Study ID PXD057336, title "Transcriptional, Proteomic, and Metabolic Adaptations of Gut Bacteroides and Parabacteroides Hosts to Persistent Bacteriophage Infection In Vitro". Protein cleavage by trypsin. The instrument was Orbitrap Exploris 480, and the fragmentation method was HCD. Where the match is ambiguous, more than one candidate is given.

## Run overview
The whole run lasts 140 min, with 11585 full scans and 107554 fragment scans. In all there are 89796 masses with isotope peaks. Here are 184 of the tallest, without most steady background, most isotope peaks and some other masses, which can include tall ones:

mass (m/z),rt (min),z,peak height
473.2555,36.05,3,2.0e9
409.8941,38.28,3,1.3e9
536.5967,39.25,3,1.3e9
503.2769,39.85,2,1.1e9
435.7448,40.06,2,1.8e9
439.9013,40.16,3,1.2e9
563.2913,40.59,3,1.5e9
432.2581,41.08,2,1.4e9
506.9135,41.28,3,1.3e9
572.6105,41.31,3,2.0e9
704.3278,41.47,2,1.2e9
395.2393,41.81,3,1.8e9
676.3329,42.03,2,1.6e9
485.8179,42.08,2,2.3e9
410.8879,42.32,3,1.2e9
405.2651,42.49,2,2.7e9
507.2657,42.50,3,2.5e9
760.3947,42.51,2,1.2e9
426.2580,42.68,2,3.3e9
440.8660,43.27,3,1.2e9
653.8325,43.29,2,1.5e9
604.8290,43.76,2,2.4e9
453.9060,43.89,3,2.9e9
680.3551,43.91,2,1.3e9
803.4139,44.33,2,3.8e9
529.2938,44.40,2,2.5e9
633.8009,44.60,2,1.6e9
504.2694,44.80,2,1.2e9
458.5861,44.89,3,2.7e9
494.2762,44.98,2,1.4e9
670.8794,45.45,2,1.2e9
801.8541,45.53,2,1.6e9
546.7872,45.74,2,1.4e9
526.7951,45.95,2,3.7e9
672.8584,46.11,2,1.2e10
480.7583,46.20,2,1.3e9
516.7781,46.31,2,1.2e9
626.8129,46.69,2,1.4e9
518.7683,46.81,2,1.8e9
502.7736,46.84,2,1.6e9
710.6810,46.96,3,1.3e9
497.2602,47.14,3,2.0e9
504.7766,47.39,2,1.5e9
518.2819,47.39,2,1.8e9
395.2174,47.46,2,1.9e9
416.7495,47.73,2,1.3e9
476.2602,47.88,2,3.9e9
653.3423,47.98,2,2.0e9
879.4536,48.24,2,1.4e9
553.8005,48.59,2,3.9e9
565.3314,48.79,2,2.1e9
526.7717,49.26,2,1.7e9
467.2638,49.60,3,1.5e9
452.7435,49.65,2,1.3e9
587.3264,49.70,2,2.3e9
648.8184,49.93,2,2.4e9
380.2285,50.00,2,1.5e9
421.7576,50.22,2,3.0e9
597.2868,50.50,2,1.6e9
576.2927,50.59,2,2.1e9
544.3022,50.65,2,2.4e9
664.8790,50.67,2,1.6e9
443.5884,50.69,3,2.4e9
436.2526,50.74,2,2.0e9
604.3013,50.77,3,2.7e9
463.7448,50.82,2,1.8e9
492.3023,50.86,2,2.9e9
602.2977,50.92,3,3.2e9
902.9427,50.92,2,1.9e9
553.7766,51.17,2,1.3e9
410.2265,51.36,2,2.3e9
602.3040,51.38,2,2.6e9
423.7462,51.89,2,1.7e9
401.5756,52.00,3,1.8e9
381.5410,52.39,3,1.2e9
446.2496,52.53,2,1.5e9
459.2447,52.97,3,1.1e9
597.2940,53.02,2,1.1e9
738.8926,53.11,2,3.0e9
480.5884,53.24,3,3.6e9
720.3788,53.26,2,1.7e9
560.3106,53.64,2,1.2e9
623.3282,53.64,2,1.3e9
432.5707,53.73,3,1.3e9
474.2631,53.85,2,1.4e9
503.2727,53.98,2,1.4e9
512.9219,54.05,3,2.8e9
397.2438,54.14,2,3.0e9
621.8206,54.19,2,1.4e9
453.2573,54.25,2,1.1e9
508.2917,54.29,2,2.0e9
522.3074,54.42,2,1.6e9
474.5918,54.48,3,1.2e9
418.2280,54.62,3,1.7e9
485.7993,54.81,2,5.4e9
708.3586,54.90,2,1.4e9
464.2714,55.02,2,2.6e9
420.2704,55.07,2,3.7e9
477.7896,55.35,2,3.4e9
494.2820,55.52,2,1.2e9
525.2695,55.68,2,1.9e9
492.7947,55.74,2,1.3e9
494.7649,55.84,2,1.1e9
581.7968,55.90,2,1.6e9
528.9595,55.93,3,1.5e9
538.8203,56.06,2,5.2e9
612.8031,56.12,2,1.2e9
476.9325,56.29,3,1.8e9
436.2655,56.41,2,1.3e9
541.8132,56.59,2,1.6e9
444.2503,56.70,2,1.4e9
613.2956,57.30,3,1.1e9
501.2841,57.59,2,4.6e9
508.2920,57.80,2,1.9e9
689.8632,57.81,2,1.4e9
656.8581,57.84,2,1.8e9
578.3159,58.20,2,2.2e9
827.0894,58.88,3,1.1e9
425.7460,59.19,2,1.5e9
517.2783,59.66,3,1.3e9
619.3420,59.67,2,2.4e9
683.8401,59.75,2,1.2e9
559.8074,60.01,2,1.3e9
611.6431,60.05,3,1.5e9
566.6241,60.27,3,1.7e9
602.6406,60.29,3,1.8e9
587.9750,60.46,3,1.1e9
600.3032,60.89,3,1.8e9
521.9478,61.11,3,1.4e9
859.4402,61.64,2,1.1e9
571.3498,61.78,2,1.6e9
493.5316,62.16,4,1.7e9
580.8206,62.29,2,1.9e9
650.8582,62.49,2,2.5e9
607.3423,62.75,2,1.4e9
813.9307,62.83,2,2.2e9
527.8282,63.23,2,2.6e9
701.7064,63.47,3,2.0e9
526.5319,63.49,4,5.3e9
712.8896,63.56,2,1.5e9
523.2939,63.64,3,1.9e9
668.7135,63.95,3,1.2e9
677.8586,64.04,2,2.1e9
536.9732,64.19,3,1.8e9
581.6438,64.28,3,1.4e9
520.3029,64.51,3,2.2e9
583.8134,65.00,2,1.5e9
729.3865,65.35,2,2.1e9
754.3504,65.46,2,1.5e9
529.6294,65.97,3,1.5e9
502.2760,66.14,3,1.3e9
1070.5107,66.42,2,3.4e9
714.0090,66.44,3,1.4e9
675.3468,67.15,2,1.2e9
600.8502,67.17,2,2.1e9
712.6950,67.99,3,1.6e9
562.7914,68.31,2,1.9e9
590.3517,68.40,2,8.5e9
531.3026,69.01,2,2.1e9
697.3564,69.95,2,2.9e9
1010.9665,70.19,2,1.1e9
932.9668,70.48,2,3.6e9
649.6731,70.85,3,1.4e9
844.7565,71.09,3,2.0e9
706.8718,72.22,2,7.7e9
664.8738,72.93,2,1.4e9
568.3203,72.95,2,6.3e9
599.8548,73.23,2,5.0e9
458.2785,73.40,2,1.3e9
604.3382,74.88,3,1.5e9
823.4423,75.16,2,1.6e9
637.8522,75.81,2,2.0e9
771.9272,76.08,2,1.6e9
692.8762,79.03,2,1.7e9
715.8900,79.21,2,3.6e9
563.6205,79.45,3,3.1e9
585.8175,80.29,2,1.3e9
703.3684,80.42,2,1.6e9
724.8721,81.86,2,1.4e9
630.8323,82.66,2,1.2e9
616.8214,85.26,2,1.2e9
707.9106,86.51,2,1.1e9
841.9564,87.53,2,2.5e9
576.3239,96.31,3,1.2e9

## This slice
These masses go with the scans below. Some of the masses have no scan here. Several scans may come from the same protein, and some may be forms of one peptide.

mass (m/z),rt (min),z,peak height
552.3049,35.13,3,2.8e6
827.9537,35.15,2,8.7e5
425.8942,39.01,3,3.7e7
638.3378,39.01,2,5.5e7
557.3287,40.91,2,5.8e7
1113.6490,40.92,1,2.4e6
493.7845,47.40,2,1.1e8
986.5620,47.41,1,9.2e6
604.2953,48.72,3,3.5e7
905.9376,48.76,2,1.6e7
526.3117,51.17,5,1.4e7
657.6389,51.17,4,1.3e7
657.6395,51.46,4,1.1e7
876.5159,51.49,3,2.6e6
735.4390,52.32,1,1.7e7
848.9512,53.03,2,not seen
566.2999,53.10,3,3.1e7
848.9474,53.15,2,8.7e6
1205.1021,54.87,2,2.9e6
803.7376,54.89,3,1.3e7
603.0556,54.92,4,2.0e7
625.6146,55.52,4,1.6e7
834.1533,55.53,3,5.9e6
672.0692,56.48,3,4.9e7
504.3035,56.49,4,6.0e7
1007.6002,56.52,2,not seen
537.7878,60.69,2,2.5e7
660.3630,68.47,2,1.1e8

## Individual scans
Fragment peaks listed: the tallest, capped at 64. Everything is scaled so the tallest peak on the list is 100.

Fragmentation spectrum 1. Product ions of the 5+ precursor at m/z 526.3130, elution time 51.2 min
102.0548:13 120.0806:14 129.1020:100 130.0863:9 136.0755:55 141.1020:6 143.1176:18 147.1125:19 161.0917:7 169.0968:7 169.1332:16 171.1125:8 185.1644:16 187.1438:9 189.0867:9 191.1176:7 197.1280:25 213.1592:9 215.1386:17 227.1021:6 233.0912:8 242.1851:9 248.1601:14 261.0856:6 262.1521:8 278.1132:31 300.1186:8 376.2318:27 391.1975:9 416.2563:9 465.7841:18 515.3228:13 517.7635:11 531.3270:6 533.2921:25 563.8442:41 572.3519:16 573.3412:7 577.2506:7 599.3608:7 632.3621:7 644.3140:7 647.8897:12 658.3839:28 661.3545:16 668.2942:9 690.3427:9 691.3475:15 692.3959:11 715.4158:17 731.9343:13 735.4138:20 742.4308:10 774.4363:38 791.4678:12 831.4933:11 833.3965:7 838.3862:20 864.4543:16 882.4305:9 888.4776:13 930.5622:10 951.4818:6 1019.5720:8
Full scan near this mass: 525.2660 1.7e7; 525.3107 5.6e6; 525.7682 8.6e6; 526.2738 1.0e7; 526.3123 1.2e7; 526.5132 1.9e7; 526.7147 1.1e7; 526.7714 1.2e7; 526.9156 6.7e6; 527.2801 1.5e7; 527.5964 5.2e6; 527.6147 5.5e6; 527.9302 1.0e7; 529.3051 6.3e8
Peak assignments: 102.0548: a1, 129.1020: y1-H2O, 130.0863: y1-NH3, 147.1125: y1, 215.1386: a2, 376.2318: y10^3, 465.7841: y8^2, 515.3228: y9^2, 563.8442: y10^2, 599.3608: y11^2, 632.3621: y5, 647.8897: y12^2, 658.3839: b12-H2O^2, 692.3959: b6-H2O, 715.4158: y20^3, 731.9343: y14^2, 742.4308: b14-H2O^2, 791.4678: b7-H2O, 831.4933: y7, 930.5622: y8, 1019.5720: b9-H2O
Likeliest peptide: EILKPEVVEKPAPAPVVAKEEVKK
P(correct): 90%
Other candidates: none close

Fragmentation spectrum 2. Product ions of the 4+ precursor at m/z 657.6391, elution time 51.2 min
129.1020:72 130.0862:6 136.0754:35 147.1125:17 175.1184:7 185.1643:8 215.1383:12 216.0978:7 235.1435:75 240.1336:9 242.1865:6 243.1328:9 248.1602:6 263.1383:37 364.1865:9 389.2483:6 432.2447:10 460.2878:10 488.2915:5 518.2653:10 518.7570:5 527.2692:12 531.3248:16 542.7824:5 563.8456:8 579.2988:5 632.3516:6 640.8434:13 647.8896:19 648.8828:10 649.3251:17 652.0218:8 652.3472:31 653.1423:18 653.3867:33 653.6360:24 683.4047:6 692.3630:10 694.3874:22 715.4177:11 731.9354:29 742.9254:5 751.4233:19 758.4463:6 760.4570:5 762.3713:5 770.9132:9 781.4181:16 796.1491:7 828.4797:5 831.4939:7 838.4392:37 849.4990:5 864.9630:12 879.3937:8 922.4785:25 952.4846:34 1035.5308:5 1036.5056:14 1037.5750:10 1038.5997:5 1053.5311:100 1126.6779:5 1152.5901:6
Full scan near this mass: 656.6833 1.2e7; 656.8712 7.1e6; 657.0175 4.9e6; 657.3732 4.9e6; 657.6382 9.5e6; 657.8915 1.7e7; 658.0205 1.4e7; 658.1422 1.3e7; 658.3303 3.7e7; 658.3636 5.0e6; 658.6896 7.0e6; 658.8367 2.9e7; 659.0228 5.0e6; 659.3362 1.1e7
Same neutral mass as scan 1, at another charge and at about the same time. The peaks in common include scan 1's y1, y5, y7, y10^2, y12^2, y14^2 and y20^3.
Peak assignments: 129.1020: y1-H2O, 130.0862: y1-NH3, 147.1125: y1, 215.1383: a2, 240.1336: int(APA), 243.1328: b2, 488.2915: y14^3, 563.8456: y10^2, 632.3516: y5, 647.8896: y12^2, 653.1423: parent-H2O^4, 653.3867: parent-NH3^4, 653.6360: parent-NH3^4 iso1, 683.4047: y13^2, 715.4177: y20^3, 731.9354: y14^2, 742.9254: b14-NH3^2, 751.4233: b14^2, 760.4570: y6, 831.4939: y7, 849.4990: b16^2, 1037.5750: b9, 1126.6779: y10
Likeliest peptide: EILKPEVVEKPAPAPVVAKEEVKK
P(correct): 99%
Other candidates: none close
Looks chimeric with: YVTNGSYAATLR, 2+, precursor 658.33. Ions: 175.1184: y1, 263.1383: b2, 364.1865: b3, 389.2483: y3, 460.2878: y4, 531.3248: y5, 694.3874: y6, 781.4181: y7, 838.4392: y8, 952.4846: y9, 1053.5311: y10

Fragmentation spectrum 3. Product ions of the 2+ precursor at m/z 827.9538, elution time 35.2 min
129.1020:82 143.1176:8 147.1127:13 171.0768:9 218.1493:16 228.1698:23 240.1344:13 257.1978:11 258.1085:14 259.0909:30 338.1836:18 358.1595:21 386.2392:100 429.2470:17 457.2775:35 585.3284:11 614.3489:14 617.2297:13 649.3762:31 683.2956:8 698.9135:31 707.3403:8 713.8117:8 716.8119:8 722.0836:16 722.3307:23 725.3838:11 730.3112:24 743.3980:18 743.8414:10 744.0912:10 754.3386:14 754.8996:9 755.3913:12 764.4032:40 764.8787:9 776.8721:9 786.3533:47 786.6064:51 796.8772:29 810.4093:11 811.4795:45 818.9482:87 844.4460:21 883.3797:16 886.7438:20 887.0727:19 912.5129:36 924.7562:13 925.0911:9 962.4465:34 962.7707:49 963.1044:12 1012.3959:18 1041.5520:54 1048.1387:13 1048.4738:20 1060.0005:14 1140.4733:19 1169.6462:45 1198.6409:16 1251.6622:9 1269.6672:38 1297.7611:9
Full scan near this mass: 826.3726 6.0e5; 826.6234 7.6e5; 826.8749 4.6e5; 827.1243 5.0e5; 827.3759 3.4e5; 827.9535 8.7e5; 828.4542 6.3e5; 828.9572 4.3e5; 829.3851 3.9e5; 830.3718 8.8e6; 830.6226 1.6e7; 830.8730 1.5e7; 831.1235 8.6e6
Peak assignments: 129.1020: y1-H2O, 147.1127: y1, 218.1493: y2, 228.1698: int(VK), 240.1344: int(APA), 257.1978: int(KK), 259.0909: b2, 358.1595: b3, 386.2392: y4, 457.2775: y5, 585.3284: y12^2, 614.3489: b5, 649.3762: y13^2, 698.9135: y14^2, 725.3838: b6-H2O, 743.3980: b6, 754.8996: b15^2, 811.4795: y9, 818.9482: parent-H2O^2, 844.4460: b7, 912.5129: y10, 1041.5520: y11, 1169.6462: y12, 1198.6409: b11, 1251.6622: b12-H2O, 1269.6672: b12, 1297.7611: y13
Likeliest peptide: EEVKKETPASVAPAAK
P(correct): 99%
Other candidates: none close

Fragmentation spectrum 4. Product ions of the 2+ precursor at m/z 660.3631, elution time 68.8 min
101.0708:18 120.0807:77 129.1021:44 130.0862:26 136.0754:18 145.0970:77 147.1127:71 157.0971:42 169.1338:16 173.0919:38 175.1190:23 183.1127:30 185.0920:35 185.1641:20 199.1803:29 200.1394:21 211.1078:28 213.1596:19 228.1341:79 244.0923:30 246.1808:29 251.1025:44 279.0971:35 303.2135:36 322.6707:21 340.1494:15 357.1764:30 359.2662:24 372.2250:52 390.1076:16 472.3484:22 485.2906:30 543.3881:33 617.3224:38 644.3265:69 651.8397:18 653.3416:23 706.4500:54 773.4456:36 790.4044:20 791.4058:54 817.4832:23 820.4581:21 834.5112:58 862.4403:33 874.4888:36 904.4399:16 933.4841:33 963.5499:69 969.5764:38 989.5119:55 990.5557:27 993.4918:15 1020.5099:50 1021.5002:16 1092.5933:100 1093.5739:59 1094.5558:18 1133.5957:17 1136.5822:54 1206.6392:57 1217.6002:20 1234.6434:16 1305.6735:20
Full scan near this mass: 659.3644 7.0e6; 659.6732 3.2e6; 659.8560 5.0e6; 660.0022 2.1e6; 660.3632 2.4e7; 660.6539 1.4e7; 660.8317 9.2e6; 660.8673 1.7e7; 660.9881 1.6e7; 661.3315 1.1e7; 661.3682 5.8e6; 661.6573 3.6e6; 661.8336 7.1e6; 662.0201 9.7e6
Peak assignments: 101.0708: imm(Q), 129.1021: y1-H2O, 130.0862: y1-NH3, 136.0754: imm(Y), 147.1127: y1, 200.1394: a2, 211.1078: b2-NH3, 228.1341: b2, 246.1808: y2, 340.1494: b3-NH3, 357.1764: b3, 359.2662: y3, 472.3484: y4, 543.3881: y5, 706.4500: y6, 817.4832: y7-NH3, 834.5112: y7, 963.5499: y8, 1092.5933: y9, 1206.6392: y10
Likeliest peptide: INEEQYALLVK
P(correct): 99%
Other candidates: none close
Looks chimeric with: TANDC[Carbamidomethyl]IATLSAAFPEDKR, 3+, precursor 660.65. Ions: 173.0919: b2, 175.1190: y1, 303.2135: y2, 791.4058: y6, 862.4403: y7, 933.4841: y8, 1020.5099: y9, 1133.5957: y10, 1234.6434: y11, 1305.6735: y12

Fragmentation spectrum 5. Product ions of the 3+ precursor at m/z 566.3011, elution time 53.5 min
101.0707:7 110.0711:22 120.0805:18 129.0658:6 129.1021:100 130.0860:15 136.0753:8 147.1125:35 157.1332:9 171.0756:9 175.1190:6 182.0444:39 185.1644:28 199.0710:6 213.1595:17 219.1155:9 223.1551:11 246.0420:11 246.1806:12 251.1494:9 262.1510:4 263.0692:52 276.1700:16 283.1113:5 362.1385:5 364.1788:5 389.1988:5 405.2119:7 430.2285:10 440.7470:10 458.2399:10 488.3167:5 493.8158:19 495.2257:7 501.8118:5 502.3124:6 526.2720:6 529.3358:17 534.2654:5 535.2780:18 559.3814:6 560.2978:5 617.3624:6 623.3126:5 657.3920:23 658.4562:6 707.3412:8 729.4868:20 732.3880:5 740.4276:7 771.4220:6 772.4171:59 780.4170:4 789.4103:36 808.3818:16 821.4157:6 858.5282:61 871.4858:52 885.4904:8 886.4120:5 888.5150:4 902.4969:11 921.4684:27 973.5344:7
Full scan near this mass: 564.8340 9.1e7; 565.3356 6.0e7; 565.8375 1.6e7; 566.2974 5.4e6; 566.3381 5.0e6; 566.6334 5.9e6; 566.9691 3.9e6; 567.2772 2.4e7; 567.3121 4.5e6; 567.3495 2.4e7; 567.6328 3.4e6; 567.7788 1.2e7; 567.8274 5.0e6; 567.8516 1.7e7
Peak assignments: 110.0711: imm(H), 175.1190: y1, 223.1551: a2, 251.1494: b2, 262.1510: y2, 389.1988: b7-H2O^2, 488.3167: y4, 495.2257: b4, 560.2978: parent-H2O^3, 617.3624: y5, 623.3126: b5, 707.3412: b6-NH3, 732.3880: y6, 771.4220: y14-H2O^2, 780.4170: y14^2, 789.4103: y7, 902.4969: y8, 973.5344: y9
Likeliest peptide: HIEDKTALGDELISR
P(correct): 99%
Other candidates: none close
Looks chimeric with: DM[Oxidation]VDGAPSVVK, 2+, precursor 567.28. Ions: 147.1125: y1, 246.1806: y2, 263.0692: b2, 362.1385: b3, 529.3358: y5, 657.3920: y7, 772.4171: y8, 871.4858: y9

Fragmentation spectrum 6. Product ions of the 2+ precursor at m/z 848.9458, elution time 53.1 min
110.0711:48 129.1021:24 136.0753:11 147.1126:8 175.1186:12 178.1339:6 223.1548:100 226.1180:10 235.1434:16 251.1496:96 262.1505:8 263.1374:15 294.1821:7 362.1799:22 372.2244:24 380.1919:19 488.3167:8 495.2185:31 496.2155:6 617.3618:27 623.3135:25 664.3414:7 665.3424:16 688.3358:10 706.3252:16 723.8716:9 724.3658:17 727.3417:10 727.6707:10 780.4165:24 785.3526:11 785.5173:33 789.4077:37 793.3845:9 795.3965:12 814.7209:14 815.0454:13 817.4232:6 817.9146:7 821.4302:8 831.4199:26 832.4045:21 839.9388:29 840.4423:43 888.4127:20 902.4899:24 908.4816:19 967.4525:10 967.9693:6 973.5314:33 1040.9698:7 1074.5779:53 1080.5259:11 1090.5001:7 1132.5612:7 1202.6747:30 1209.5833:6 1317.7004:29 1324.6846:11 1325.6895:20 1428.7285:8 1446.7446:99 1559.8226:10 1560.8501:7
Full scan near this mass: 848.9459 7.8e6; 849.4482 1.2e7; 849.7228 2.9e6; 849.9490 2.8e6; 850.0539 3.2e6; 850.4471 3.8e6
The same neutral mass as scan 5, in a different charge state and at about the same time. Recurring here: that scan's y1, y2, y4, y5, y7, y8, y9 and y14^2.
Peak assignments: 110.0711: imm(H), 175.1186: y1, 223.1548: a2, 251.1496: b2, 262.1505: y2, 362.1799: b3-H2O, 380.1919: b3, 488.3167: y4, 495.2185: b4, 617.3618: y5, 623.3135: b5, 723.8716: y13^2, 724.3658: b6, 780.4165: y14^2, 789.4077: y7, 795.3965: b7, 839.9388: parent-H2O^2, 840.4423: parent-H2O^2 iso1, 902.4899: y8, 908.4816: b8, 973.5314: y9, 1074.5779: y10, 1080.5259: b10, 1202.6747: y11, 1209.5833: b11, 1317.7004: y12, 1428.7285: y13-H2O, 1446.7446: y13, 1559.8226: y14
Likeliest peptide: HIEDKTALGDELISR
P(correct): 99%
Other candidates: none close

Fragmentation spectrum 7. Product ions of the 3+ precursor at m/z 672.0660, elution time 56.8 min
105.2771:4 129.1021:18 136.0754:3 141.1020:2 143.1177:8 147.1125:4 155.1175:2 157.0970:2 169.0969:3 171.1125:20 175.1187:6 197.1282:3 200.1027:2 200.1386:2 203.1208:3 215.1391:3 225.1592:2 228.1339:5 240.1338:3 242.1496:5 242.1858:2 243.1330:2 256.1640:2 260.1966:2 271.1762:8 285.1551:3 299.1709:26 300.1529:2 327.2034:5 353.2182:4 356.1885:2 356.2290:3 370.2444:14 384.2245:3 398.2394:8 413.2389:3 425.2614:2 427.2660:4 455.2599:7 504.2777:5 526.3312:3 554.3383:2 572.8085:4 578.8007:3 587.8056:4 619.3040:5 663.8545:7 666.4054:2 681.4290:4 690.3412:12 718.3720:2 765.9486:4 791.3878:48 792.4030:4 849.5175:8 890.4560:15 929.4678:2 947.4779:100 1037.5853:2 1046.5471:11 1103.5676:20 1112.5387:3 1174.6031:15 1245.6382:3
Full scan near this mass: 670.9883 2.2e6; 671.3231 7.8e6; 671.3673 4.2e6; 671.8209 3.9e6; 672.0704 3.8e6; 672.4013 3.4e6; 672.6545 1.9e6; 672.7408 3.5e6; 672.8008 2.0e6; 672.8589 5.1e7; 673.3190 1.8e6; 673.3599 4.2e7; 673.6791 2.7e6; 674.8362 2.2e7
Against scan 2, the neutral mass is about 613.35 Da lighter. Recurring here: scan 2's b2, b9 and y1. Shifted by that mass, divided by the ion's charge: scan 2's y14^2 to 425.2614 (y9^2 here).
Peak assignments: 129.1021: y1-H2O, 147.1125: y1, 200.1386: y2-H2O, 215.1391: a2, 243.1330: b2, 425.2614: y9^2, 681.4290: y7, 765.9486: y15^2, 849.5175: y9, 1037.5853: b9
Likeliest peptide: EILKPEVVEKPAPAPVVAK
P(correct): 90%
Other candidates: none close
Looks chimeric with: VAAGVGVTADTLDR, 2+, precursor 672.86. Ions: 171.1125: b2, 175.1187: y1, 242.1496: b3, 299.1709: b4, 398.2394: b5, 455.2599: b6, 504.2777: y4, 619.3040: y5, 690.3412: y6, 791.3878: y7, 890.4560: y8, 947.4779: y9, 1046.5471: y10, 1103.5676: y11, 1174.6031: y12, 1245.6382: y13

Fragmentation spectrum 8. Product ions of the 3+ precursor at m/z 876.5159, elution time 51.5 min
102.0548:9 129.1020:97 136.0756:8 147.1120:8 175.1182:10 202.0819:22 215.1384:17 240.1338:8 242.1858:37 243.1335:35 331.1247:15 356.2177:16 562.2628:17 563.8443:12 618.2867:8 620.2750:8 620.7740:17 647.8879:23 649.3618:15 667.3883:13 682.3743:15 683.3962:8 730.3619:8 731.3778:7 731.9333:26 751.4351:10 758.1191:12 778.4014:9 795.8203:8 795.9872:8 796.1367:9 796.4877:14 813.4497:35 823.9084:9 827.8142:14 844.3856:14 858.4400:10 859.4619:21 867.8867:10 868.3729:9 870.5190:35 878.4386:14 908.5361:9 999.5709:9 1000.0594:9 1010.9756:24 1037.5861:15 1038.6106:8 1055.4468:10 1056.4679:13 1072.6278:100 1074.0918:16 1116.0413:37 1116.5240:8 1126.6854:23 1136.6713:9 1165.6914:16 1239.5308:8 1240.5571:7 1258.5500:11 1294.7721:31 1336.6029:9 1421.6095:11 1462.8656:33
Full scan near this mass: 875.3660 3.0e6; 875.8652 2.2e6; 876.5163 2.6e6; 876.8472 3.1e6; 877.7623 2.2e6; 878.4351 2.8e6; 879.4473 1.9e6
Same neutral mass as scan 2, at another charge and at about the same time. The peaks in common include that scan's b9, b14^2, y1, y10, y10^2, y12^2, y13^2 and y14^2.
Peak assignments: 102.0548: a1, 129.1020: y1-H2O, 147.1120: y1, 215.1384: a2, 240.1338: int(APA), 242.1858: int(LK), 243.1335: b2, 356.2177: b3, 563.8443: y10^2, 647.8879: y12^2, 667.3883: b12^2, 682.3743: int(PEVVEK), 683.3962: y13^2, 731.9333: y14^2, 751.4351: b14^2, 795.9872: y15^2, 796.4877: y15^2 iso1, 870.5190: parent-H2O^3, 908.5361: b8, 1037.5861: b9, 1072.6278: y20^2, 1126.6854: y10, 1136.6713: y21^2, 1165.6914: b10, 1294.7721: y12, 1462.8656: y14
Likeliest peptide: EILKPEVVEKPAPAPVVAKEEVKK
P(correct): 90%
Other candidates: none close

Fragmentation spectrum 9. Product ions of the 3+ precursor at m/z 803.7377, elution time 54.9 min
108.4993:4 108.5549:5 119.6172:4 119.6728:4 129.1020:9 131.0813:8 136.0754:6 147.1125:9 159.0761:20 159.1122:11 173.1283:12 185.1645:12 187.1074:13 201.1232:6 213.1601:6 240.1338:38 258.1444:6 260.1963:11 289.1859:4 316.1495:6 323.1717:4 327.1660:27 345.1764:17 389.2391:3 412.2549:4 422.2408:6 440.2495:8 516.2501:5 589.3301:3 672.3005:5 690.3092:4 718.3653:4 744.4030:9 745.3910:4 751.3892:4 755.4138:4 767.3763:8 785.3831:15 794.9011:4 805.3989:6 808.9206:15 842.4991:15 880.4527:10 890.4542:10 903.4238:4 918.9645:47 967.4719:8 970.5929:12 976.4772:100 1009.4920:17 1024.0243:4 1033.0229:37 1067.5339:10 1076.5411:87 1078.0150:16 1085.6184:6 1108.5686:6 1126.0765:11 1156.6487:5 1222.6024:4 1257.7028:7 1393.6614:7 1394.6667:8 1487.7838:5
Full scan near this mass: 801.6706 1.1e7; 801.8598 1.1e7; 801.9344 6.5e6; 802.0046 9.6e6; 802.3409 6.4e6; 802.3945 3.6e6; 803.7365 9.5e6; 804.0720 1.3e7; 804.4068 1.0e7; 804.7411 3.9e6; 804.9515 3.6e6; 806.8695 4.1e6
Peak assignments: 129.1020: y1-H2O, 131.0813: a2, 136.0754: imm(Y), 147.1125: y1, 159.0761: b2, 159.1122: int(SV-CO), 173.1283: int(SI-CO), 187.1074: int(SV), 201.1232: int(SI), 240.1338: b3-H2O, 258.1444: b3, 260.1963: y2, 316.1495: int(SID), 327.1660: b4-H2O, 345.1764: b4, 389.2391: y3, 440.2495: b5-H2O, 744.4030: y13^2, 808.9206: y14^2, 842.4991: y7, 890.4542: y15^2, 918.9645: y16^2, 967.4719: y17-H2O^2, 970.5929: y8, 976.4772: y17^2, 1033.0229: y18^2, 1067.5339: y19-H2O^2, 1076.5411: y19^2, 1085.6184: y9, 1126.0765: y20^2, 1156.6487: y10, 1257.7028: y11, 1487.7838: y13
Likeliest peptide: ASVSIDGYETETADKPKVEEIK
P(correct): 99%
Other candidates: none close

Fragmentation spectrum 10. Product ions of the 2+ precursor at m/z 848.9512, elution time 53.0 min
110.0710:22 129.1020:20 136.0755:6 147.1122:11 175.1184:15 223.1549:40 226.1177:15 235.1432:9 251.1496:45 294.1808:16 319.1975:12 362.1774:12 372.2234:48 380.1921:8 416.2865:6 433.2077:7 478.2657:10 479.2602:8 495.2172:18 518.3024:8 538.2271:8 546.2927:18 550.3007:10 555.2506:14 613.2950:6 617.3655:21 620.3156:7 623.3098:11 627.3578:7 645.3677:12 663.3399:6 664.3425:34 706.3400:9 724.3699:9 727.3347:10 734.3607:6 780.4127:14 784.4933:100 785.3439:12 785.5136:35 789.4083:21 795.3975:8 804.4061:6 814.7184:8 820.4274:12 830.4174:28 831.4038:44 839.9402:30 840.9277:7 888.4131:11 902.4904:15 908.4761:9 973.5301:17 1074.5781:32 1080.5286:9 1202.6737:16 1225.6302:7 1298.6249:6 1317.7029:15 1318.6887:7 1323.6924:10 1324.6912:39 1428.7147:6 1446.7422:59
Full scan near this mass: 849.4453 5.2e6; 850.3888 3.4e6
Same neutral mass as scan 5, in a different charge state and at about the same time. Shared peaks include scan 5's b4, b5, y1, y5, y7, y8, y9 and y14^2.
Peak assignments: 110.0710: imm(H), 175.1184: y1, 223.1549: a2, 251.1496: b2, 362.1774: b3-H2O, 380.1921: b3, 478.2657: y9-H2O^2, 495.2172: b4, 617.3655: y5, 623.3098: b5, 780.4127: y14^2, 789.4083: y7, 795.3975: b7, 839.9402: parent-H2O^2, 902.4904: y8, 908.4761: b8, 973.5301: y9, 1074.5781: y10, 1080.5286: b10, 1202.6737: y11, 1317.7029: y12, 1428.7147: y13-H2O, 1446.7422: y13
Likeliest peptide: HIEDKTALGDELISR
P(correct): 90%
Other candidates: none close

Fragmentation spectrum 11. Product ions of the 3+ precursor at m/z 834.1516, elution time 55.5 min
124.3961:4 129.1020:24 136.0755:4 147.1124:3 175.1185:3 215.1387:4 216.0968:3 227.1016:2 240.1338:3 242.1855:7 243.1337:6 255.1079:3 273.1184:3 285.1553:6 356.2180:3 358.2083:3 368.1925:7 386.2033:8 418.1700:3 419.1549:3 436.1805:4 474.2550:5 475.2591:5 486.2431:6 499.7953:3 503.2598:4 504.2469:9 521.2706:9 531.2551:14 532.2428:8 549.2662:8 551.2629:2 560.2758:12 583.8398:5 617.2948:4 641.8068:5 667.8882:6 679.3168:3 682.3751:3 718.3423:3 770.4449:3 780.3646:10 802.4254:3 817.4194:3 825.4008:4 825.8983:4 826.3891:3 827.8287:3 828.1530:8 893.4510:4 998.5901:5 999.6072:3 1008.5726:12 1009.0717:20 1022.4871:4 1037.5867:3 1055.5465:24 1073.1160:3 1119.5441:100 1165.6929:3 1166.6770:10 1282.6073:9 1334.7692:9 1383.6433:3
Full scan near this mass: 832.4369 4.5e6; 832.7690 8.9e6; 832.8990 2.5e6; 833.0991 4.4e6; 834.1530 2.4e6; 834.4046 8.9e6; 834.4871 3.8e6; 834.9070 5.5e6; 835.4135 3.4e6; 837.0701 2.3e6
Peak assignments: 129.1020: y1-H2O, 147.1124: y1, 215.1387: a2, 243.1337: b2, 356.2180: b3, 499.7953: y9^2, 583.8398: y11^2, 667.8882: y13^2, 998.5901: y9, 1008.5726: y19^2, 1009.0717: y19^2 iso1, 1037.5867: b9, 1165.6929: b10, 1166.6770: y11, 1334.7692: y13
Likeliest peptide: EILKPEVVEKPAPAPVVAKEEVK via the M+1 peak
P(correct): 90%
Other candidates: none close

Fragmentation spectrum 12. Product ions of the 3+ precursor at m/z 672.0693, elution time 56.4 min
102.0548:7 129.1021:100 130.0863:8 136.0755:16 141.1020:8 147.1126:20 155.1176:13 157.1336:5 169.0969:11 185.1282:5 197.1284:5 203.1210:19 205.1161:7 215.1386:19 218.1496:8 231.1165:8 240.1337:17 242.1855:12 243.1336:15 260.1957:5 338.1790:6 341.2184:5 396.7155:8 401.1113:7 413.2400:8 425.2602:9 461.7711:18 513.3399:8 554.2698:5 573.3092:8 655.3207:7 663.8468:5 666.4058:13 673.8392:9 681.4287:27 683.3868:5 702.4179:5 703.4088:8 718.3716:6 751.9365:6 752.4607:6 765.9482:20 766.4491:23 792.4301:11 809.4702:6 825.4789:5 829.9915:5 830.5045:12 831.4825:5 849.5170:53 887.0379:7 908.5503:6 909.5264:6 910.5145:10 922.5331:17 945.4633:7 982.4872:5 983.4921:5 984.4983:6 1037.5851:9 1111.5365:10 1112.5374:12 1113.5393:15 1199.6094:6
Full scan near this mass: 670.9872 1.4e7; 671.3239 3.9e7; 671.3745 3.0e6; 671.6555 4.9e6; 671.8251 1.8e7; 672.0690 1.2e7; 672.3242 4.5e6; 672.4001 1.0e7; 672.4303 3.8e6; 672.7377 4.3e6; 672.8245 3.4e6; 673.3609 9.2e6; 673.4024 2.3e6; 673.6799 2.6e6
The same precursor as scan 7 and at about the same time. Shared peaks include that scan's b2, b9, y1, y7, y9, y9^2 and y15^2.
Peak assignments: 102.0548: a1, 129.1021: y1-H2O, 130.0863: y1-NH3, 147.1126: y1, 215.1386: a2, 218.1496: y2, 240.1337: int(APA), 243.1336: b2, 341.2184: y7^2, 425.2602: y9^2, 513.3399: y5, 681.4287: y7, 752.4607: y8, 765.9482: y15^2, 766.4491: y15^2 iso1, 809.4702: b7, 829.9915: y16^2, 849.5170: y9, 908.5503: b8, 1037.5851: b9
Likeliest peptide: EILKPEVVEKPAPAPVVAK
P(correct): 99%
Other candidates: none close

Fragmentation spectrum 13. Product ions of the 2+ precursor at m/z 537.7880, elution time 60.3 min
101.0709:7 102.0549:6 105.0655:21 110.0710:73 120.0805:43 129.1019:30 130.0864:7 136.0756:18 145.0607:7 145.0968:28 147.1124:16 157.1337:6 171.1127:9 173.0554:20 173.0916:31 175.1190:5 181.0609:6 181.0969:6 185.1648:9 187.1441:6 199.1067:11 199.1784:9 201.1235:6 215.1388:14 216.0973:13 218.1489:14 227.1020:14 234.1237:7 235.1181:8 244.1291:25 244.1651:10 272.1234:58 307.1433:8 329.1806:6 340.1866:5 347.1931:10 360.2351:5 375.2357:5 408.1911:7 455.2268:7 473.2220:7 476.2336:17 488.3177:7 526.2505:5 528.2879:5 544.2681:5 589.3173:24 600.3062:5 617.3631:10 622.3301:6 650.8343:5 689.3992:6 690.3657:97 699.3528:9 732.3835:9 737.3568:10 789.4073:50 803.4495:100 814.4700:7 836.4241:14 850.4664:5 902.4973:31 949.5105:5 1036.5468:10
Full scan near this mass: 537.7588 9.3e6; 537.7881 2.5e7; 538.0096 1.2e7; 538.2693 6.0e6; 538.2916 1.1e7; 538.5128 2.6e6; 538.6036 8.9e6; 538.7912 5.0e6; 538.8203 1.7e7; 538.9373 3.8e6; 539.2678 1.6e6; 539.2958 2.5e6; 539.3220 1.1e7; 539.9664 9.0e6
Against scan 6, this peptide measures about 622.32 Da lighter. Recurring here: that scan's y1, y4, y5, y7 and y8.
Peak assignments: 102.0549: imm(E), 145.0968: a2, 173.0916: b2, 175.1190: y1, 375.2357: y3, 488.3177: y4, 617.3631: y5, 732.3835: y6, 789.4073: y7, 902.4973: y8
Likeliest peptide: TALGDELISR
P(correct): 90%
Other candidates: none close
Looks chimeric with: SQPTYSIVDFDKGR, 3+, precursor 538.27. Ions: 216.0973: b2, 360.2351: y3, 622.3301: y5, 737.3568: y6, 836.4241: y7, 949.5105: y8, 1036.5468: y9

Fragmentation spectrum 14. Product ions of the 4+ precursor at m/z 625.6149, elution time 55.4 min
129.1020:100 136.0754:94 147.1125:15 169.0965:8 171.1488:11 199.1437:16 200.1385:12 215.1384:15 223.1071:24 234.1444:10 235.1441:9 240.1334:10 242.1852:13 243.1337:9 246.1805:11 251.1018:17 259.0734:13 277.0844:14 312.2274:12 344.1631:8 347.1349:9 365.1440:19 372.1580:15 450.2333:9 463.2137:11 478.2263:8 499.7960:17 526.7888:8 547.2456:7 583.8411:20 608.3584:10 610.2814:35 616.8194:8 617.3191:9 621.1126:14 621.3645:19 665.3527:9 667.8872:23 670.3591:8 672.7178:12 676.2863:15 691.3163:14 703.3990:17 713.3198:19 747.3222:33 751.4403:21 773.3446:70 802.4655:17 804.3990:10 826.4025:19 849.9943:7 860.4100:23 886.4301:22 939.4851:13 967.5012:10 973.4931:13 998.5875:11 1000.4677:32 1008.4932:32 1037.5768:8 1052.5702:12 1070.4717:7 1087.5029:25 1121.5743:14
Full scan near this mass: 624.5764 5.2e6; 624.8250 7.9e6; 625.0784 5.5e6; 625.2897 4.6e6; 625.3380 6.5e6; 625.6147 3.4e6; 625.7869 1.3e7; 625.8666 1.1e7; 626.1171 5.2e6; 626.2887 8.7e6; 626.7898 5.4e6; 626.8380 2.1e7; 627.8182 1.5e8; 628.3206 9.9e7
Relative to scan 8, the neutral mass is about 128.10 Da lighter. Shared peaks include that scan's b2, b9, b14^2 and y1. Shifted by that mass, divided by the ion's charge: scan 8's y10 to 998.5875 (y9 here), y10^2 to 499.7960 (y9^2 here), y12^2 to 583.8411 (y11^2 here), y14^2 to 667.8872 (y13^2 here).
Peak assignments: 129.1020: y1-H2O, 147.1125: y1, 215.1384: a2, 234.1444: b4-NH3^2, 240.1334: int(APA), 243.1337: b2, 246.1805: y2, 499.7960: y9^2, 583.8411: y11^2, 621.1126: parent-H2O^4, 621.3645: parent-NH3^4, 667.8872: y13^2, 672.7178: y19^3, 703.3990: y6, 751.4403: b14^2, 802.4655: y7, 998.5875: y9, 1037.5768: b9
Likeliest peptide: EILKPEVVEKPAPAPVVAKEEVK
P(correct): 90%
Other candidates: none close
Looks chimeric with: YSNLYFNDSK, 2+, precursor 625.79. Ions: 251.1018: b2, 365.1440: b3, 463.2137: y4, 478.2263: b4, 610.2814: y5, 773.3446: y6, 886.4301: y7, 1000.4677: y8, 1087.5029: y9

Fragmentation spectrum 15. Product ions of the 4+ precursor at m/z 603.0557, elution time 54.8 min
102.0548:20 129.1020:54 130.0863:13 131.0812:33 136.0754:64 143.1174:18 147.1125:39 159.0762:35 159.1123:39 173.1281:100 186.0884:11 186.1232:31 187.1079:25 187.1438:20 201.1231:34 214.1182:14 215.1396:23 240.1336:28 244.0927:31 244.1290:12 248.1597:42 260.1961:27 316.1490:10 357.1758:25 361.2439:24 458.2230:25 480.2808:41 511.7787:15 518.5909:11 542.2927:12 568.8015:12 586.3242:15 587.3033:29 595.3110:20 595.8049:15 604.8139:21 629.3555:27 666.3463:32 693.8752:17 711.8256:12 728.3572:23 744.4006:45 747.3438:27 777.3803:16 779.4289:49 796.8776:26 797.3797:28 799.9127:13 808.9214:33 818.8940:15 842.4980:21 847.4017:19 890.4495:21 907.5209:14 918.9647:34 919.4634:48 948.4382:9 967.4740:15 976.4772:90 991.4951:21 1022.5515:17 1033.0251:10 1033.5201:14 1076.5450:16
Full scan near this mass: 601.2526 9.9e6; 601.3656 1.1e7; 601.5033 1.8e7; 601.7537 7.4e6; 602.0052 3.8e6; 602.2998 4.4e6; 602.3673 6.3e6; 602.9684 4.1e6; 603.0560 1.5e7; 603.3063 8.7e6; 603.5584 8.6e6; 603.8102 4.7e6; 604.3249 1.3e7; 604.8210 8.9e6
Same neutral mass as scan 9, at another charge and at about the same time. The peaks in common include that scan's y7, y13^2, y14^2, y15^2, y16^2, y17^2, y18^2 and y19^2.
Peak assignments: 102.0548: imm(E), 129.1020: y1-H2O, 130.0863: y1-NH3, 131.0812: a2, 136.0754: imm(Y), 147.1125: y1, 159.0762: b2, 240.1336: b3-H2O, 260.1961: y2, 316.1490: int(SID), 629.3555: y11^2, 693.8752: y12^2, 744.4006: y13^2, 799.9127: y14-H2O^2, 808.9214: y14^2, 842.4980: y7, 890.4495: y15^2, 918.9647: y16^2, 919.4634: y16^2 iso1, 967.4740: y17-H2O^2, 976.4772: y17^2, 1033.0251: y18^2, 1033.5201: y18^2 iso1, 1076.5450: y19^2
Likeliest peptide: ASVSIDGYETETADKPKVEEIK
P(correct): 99%
Other candidates: none close

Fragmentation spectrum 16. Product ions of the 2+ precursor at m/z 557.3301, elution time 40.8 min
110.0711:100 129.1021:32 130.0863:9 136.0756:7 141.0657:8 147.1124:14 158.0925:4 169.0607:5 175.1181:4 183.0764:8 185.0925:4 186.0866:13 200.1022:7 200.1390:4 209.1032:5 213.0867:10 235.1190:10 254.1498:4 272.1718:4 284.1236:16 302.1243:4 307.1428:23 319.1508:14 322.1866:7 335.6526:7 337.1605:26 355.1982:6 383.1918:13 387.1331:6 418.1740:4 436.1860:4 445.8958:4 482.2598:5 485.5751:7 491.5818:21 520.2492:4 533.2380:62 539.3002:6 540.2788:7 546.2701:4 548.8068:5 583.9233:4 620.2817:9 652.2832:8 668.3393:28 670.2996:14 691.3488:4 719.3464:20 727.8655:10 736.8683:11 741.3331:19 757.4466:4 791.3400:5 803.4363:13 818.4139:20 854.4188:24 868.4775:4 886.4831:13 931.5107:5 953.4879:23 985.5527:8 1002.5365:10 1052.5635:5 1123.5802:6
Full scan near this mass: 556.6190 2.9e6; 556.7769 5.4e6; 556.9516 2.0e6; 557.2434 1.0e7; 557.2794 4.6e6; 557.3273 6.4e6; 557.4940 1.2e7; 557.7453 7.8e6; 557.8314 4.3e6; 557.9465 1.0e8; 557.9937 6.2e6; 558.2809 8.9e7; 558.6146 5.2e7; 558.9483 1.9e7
Peak assignments: 129.1021: y1-H2O, 130.0863: y1-NH3, 147.1124: y1, 548.8068: parent-NH3^2, 757.4466: y7, 868.4775: b8, 886.4831: y8, 985.5527: y9
Likeliest peptide: KVEEPVSVVK
P(correct): 90%
Other candidates: none close

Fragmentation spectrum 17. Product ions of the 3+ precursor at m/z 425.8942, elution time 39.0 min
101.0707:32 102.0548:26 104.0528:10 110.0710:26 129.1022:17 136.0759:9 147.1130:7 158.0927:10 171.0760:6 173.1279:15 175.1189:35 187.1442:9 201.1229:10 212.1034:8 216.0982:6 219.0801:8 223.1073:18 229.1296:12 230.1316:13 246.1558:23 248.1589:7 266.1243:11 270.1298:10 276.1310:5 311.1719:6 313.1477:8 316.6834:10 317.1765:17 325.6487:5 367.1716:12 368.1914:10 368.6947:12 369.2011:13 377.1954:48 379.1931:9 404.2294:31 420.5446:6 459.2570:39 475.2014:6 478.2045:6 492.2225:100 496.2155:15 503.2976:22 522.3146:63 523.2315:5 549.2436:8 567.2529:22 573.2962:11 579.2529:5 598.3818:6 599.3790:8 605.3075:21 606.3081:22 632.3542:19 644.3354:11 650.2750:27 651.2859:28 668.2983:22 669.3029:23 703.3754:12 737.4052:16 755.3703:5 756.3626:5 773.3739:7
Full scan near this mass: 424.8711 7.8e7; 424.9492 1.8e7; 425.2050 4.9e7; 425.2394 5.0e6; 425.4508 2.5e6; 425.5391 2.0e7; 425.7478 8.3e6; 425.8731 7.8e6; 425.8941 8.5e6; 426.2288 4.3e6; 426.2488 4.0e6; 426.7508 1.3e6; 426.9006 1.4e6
Peak assignments: 102.0548: imm(E), 129.1022: y1-H2O, 147.1130: y1, 158.0927: b3-H2O^2, 230.1316: y4^2, 248.1589: y2, 404.2294: b4, 459.2570: y4, 503.2976: b5, 573.2962: y5, 644.3354: y6, 703.3754: b7, 755.3703: y7-H2O, 773.3739: y7
Likeliest peptide: KGFAVEANPNTK
P(correct): 99%
Other candidates: none close
Looks chimeric with: AGHTEATIDMAR, 3+, precursor 424.87. Ions: 175.1189: y1, 246.1558: y2, 266.1243: b3, 367.1716: b4, 377.1954: y3, 492.2225: y4, 496.2155: b5, 567.2529: b6, 605.3075: y5, 668.2983: b7

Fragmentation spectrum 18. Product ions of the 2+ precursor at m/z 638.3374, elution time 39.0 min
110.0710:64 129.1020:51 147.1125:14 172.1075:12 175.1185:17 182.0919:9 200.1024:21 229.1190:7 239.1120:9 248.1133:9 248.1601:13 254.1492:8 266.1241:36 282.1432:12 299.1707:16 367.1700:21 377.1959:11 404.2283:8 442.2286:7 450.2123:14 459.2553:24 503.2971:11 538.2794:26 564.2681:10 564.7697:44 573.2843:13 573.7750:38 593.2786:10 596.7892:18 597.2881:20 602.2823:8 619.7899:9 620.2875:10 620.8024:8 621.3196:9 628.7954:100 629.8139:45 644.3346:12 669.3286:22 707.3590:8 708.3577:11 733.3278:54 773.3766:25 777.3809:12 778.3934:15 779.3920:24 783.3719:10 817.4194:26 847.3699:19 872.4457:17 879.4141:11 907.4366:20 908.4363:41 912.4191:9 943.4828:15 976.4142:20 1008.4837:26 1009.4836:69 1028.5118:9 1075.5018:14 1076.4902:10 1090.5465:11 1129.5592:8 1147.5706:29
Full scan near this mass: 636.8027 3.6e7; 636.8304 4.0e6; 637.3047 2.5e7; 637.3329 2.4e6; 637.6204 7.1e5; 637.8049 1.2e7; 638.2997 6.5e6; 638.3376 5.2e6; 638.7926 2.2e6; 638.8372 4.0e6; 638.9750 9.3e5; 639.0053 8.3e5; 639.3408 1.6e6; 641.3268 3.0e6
Same neutral mass as scan 17, at another charge and at about the same time. The peaks in common include that scan's b4, b5, y1, y2, y4, y6 and y7.
Peak assignments: 129.1020: y1-H2O, 147.1125: y1, 248.1601: y2, 404.2283: b4, 442.2286: y4-NH3, 459.2553: y4, 503.2971: b5, 644.3346: y6, 773.3766: y7, 817.4194: b8, 872.4457: y8, 943.4828: y9, 1028.5118: b10, 1090.5465: y10, 1129.5592: b11, 1147.5706: y11
Likeliest peptide: KGFAVEANPNTK
P(correct): 99%
Other candidates: none close
Looks chimeric with: QAVENPADGAM[Oxidation]R, 2+, precursor 637.79. Ions: 175.1185: y1, 200.1024: b2, 299.1707: b3, 450.2123: y4, 733.3278: y7, 847.3699: y8, 976.4142: y9

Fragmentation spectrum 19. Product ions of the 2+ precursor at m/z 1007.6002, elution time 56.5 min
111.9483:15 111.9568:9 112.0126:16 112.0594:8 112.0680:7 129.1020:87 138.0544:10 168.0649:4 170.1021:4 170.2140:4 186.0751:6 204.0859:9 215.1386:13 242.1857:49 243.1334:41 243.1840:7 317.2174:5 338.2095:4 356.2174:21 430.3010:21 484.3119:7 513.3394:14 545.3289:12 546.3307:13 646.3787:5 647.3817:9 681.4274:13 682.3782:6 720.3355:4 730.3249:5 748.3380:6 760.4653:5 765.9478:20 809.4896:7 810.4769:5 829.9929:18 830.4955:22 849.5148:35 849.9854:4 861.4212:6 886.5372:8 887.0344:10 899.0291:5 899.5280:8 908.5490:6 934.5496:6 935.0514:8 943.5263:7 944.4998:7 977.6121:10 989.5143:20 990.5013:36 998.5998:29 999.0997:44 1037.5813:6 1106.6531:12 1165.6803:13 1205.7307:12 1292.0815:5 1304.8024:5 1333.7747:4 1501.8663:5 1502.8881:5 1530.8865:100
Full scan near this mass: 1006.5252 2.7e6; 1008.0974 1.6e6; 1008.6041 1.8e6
Same neutral mass as scan 12, at another charge and at about the same time. Shared peaks include that scan's b2, b8, b9, y5, y7, y9, y15^2 and y16^2.
Peak assignments: 129.1020: y1-H2O, 215.1386: a2, 242.1857: int(LK), 243.1334: b2, 317.2174: y3, 338.2095: b3-H2O, 356.2174: b3, 484.3119: b4, 513.3394: y5, 681.4274: y7, 682.3782: int(PEVVEK), 765.9478: y15^2, 829.9929: y16^2, 830.4955: y16^2 iso1, 849.5148: y9, 886.5372: y17^2, 887.0344: y17^2 iso1, 899.0291: b17^2, 899.5280: b17^2 iso1, 908.5490: b8, 934.5496: b18^2, 935.0514: b18^2 iso1, 977.6121: y10, 998.5998: parent-H2O^2, 999.0997: parent-H2O^2 iso1, 1037.5813: b9, 1106.6531: y11, 1165.6803: b10, 1205.7307: y12, 1304.8024: y13, 1333.7747: b12, 1501.8663: b14, 1530.8865: y15
Likeliest peptide: EILKPEVVEKPAPAPVVAK
P(correct): 99%
Other candidates: none close

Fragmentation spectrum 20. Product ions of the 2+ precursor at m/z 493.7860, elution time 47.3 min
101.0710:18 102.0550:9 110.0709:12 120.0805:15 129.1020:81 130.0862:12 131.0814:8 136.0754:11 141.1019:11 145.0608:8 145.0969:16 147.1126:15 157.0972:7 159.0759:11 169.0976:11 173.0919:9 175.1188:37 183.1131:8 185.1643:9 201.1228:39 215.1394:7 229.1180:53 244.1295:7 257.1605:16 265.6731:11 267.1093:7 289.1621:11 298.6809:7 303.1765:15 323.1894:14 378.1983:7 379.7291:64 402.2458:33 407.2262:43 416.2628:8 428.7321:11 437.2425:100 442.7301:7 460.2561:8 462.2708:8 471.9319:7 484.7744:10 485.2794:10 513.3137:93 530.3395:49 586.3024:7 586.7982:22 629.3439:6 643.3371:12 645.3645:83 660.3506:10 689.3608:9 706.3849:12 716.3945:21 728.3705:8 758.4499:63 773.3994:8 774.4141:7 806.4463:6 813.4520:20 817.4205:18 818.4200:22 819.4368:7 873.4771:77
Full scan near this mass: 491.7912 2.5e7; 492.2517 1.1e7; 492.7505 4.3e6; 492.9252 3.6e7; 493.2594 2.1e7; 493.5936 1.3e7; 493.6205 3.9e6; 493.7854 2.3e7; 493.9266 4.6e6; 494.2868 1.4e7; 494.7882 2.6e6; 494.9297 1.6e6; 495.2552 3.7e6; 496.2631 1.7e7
Peak assignments: 175.1188: y1, 201.1228: a2, 229.1180: b2, 244.1295: int(DK), 257.1605: y4-NH3^2, 265.6731: y4^2, 289.1621: y2, 323.1894: y5^2, 379.7291: y6^2, 402.2458: y3, 428.7321: y7-NH3^2, 437.2425: y7^2, 484.7744: parent-H2O^2, 485.2794: parent-H2O^2 iso1, 513.3137: y4-NH3, 530.3395: y4, 645.3645: y5, 758.4499: y6, 873.4771: y7
Likeliest peptide: IDLDKLNR
P(correct): 99%
Other candidates: none close
Looks chimeric with: KIGFEGGQM[Oxidation]PLQR, 3+, precursor 492.92. Ions: 303.1765: y2, 416.2628: y3, 660.3506: y5, 689.3608: b7, 817.4205: b8

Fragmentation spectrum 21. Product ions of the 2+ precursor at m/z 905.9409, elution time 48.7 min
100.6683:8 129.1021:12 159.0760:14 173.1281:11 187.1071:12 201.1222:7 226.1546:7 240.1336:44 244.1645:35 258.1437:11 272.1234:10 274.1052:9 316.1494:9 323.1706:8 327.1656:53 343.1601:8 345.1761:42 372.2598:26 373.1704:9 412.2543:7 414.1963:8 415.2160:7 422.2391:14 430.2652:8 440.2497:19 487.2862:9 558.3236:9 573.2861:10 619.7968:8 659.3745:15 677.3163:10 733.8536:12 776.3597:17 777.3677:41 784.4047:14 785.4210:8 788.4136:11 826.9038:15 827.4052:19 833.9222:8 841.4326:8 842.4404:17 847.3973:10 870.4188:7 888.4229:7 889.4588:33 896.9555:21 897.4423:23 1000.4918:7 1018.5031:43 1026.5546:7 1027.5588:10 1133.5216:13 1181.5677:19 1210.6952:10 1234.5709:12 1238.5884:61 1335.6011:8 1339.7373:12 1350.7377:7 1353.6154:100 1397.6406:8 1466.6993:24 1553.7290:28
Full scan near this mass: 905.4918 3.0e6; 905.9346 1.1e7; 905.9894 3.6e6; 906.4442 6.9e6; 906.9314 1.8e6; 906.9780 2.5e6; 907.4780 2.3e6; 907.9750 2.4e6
Relative to scan 9, the neutral mass is about 598.32 Da lighter. Recurring here: scan 9's b2, b3 and b4. Moved by the same mass: that scan's y8 to 372.2598 (y3 here), y9 to 487.2862 (y4 here), y10 to 558.3236 (y5 here), y11 to 659.3745 (y6 here), y13 to 889.4588 (y8 here).
Peak assignments: 129.1021: y1-H2O, 159.0760: b2, 173.1281: int(SI-CO), 187.1071: int(SV), 201.1222: int(SI), 226.1546: y2-H2O, 240.1336: b3-H2O, 244.1645: y2, 258.1437: b3, 316.1494: int(SID), 327.1656: b4-H2O, 345.1761: b4, 372.2598: y3, 373.1704: int(SIDG), 415.2160: int(VSID), 440.2497: b5-H2O, 487.2862: y4, 558.3236: y5, 573.2861: b6, 619.7968: y11^2, 659.3745: y6, 677.3163: y12^2, 733.8536: y13^2, 777.3677: y14^2, 788.4136: y7, 826.9038: y15^2, 827.4052: y15^2 iso1, 870.4188: y16^2, 889.4588: y8, 1000.4918: y9-H2O, 1018.5031: y9, 1181.5677: y10, 1238.5884: y11, 1335.6011: y12-H2O, 1353.6154: y12, 1466.6993: y13, 1553.7290: y14
Likeliest peptide: ASVSIDGYETETADKPK
P(correct): 99%
Other candidates: none close

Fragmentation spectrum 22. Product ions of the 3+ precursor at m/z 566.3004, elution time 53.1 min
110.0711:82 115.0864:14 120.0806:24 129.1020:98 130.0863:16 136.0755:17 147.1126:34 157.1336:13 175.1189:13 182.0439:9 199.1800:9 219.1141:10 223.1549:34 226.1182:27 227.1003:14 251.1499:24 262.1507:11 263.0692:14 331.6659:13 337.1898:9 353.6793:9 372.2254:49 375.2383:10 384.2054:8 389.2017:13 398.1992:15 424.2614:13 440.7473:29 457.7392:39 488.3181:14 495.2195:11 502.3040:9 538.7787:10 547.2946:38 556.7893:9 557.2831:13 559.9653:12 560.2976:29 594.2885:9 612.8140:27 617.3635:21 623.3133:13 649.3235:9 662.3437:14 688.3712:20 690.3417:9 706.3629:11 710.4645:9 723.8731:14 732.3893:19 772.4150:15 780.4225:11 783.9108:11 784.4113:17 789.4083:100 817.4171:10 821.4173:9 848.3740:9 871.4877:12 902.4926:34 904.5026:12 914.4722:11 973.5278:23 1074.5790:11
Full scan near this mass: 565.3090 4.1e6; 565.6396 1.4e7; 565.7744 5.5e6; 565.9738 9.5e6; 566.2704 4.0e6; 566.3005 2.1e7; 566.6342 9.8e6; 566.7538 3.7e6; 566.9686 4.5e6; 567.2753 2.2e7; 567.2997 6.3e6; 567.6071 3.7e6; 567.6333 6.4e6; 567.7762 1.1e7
The same precursor as scan 5 and at about the same time. Recurring here: that scan's y2, y4, y5, y6, y7, y8, y9 and y14^2.
Peak assignments: 110.0711: imm(H), 175.1189: y1, 223.1549: a2, 251.1499: b2, 262.1507: y2, 353.6793: b6-H2O^2, 375.2383: y3, 389.2017: b7-H2O^2, 398.1992: b7^2, 488.3181: y4, 495.2195: b4, 560.2976: parent-H2O^3, 617.3635: y5, 623.3133: b5, 723.8731: y13^2, 732.3893: y6, 780.4225: y14^2, 789.4083: y7, 902.4926: y8, 973.5278: y9, 1074.5790: y10
Likeliest peptide: HIEDKTALGDELISR
P(correct): 99%
Other candidates: none close

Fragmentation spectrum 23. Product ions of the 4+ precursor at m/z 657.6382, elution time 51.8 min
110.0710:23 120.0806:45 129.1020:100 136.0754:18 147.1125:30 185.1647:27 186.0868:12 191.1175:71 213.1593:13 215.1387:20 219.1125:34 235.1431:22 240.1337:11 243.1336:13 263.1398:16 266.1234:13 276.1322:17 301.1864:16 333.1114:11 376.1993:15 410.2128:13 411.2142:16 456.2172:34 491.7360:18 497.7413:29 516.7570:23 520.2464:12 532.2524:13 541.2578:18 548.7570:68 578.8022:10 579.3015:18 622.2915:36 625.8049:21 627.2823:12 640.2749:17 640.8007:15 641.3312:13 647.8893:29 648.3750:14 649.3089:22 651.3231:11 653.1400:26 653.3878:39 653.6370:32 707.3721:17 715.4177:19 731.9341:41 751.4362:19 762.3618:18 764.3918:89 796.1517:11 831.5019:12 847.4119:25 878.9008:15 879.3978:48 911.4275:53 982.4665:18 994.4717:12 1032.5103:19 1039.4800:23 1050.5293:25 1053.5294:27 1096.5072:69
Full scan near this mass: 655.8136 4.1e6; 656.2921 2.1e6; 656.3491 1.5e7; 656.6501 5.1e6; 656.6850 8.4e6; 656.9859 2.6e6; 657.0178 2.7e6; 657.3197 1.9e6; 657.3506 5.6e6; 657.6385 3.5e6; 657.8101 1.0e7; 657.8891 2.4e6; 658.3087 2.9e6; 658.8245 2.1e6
Same neutral mass as scan 8, in a different charge state and at about the same time. Recurring here: that scan's b2, b14^2, y1, y12^2 and y14^2.
Peak assignments: 129.1020: y1-H2O, 147.1125: y1, 215.1387: a2, 243.1336: b2, 647.8893: y12^2, 653.1400: parent-H2O^4, 653.3878: parent-NH3^4, 653.6370: parent-NH3^4 iso1, 715.4177: y20^3, 731.9341: y14^2, 751.4362: b14^2
Likeliest peptide: EILKPEVVEKPAPAPVVAKEEVKK
P(correct): 90%
Other candidates: none close
Looks chimeric with: AFGGAM[Oxidation]GGFTTGPK, 2+, precursor 657.80. Ions: 219.1125: b2, 276.1322: b3, 301.1864: y3, 707.3721: y7, 764.3918: y8, 911.4275: y9, 982.4665: y10, 1039.4800: y11, 1096.5072: y12

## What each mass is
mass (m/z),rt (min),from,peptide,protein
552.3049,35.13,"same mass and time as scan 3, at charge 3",EEVKKETPASVAPAAK,infB
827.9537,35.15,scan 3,EEVKKETPASVAPAAK,infB
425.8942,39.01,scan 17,KGFAVEANPNTK,infB
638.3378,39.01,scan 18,KGFAVEANPNTK,infB
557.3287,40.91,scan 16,KVEEPVSVVK,infB
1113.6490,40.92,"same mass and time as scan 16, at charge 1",KVEEPVSVVK,infB
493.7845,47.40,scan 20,IDLDKLNR,infB
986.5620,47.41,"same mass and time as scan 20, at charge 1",IDLDKLNR,infB
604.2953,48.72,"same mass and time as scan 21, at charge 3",ASVSIDGYETETADKPK,infB
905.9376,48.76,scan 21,ASVSIDGYETETADKPK,infB
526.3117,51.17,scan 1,EILKPEVVEKPAPAPVVAKEEVKK,infB
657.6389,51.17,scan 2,EILKPEVVEKPAPAPVVAKEEVKK,infB
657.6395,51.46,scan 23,EILKPEVVEKPAPAPVVAKEEVKK,infB
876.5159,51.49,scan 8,EILKPEVVEKPAPAPVVAKEEVKK,infB
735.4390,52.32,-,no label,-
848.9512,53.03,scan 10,HIEDKTALGDELISR,DUF4954 family protein (A0AB37MAG6)
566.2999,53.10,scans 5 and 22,HIEDKTALGDELISR,DUF4954 family protein (A0AB37MAG6)
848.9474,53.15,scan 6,HIEDKTALGDELISR,DUF4954 family protein (A0AB37MAG6)
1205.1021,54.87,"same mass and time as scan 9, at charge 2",ASVSIDGYETETADKPKVEEIK,infB
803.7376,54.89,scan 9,ASVSIDGYETETADKPKVEEIK,infB
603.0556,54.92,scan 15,ASVSIDGYETETADKPKVEEIK,infB
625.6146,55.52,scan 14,EILKPEVVEKPAPAPVVAKEEVK,infB
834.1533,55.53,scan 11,EILKPEVVEKPAPAPVVAKEEVK via the M+1 peak,infB
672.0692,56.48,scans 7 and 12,EILKPEVVEKPAPAPVVAK,infB
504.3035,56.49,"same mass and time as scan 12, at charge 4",EILKPEVVEKPAPAPVVAK,infB
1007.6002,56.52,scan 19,EILKPEVVEKPAPAPVVAK,infB
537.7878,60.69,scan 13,TALGDELISR,DUF4954 family protein (A0AB37MAG6)
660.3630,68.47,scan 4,INEEQYALLVK,infB

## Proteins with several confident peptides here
- Scans 1, 2, 3, 4, 7, 8, 9, 11, 12, 14, 15, 16, 17, 18, 19, 20, 21 and 23: 10 peptides of Translation initiation factor IF-2 (infB, A0AAQ0LRA3, Bacteroides intestinalis). These scans cover residues 26-48, 75-96, 113-120, 131-140 and 183-217 of its 1028 residues.
- Scans 5, 6, 10, 13 and 22: 2 peptides of DUF4954 family protein (DWZ32_08880, A0AB37MAG6, Bacteroides intestinalis). These scans cover residues 642-656 of its 666 residues.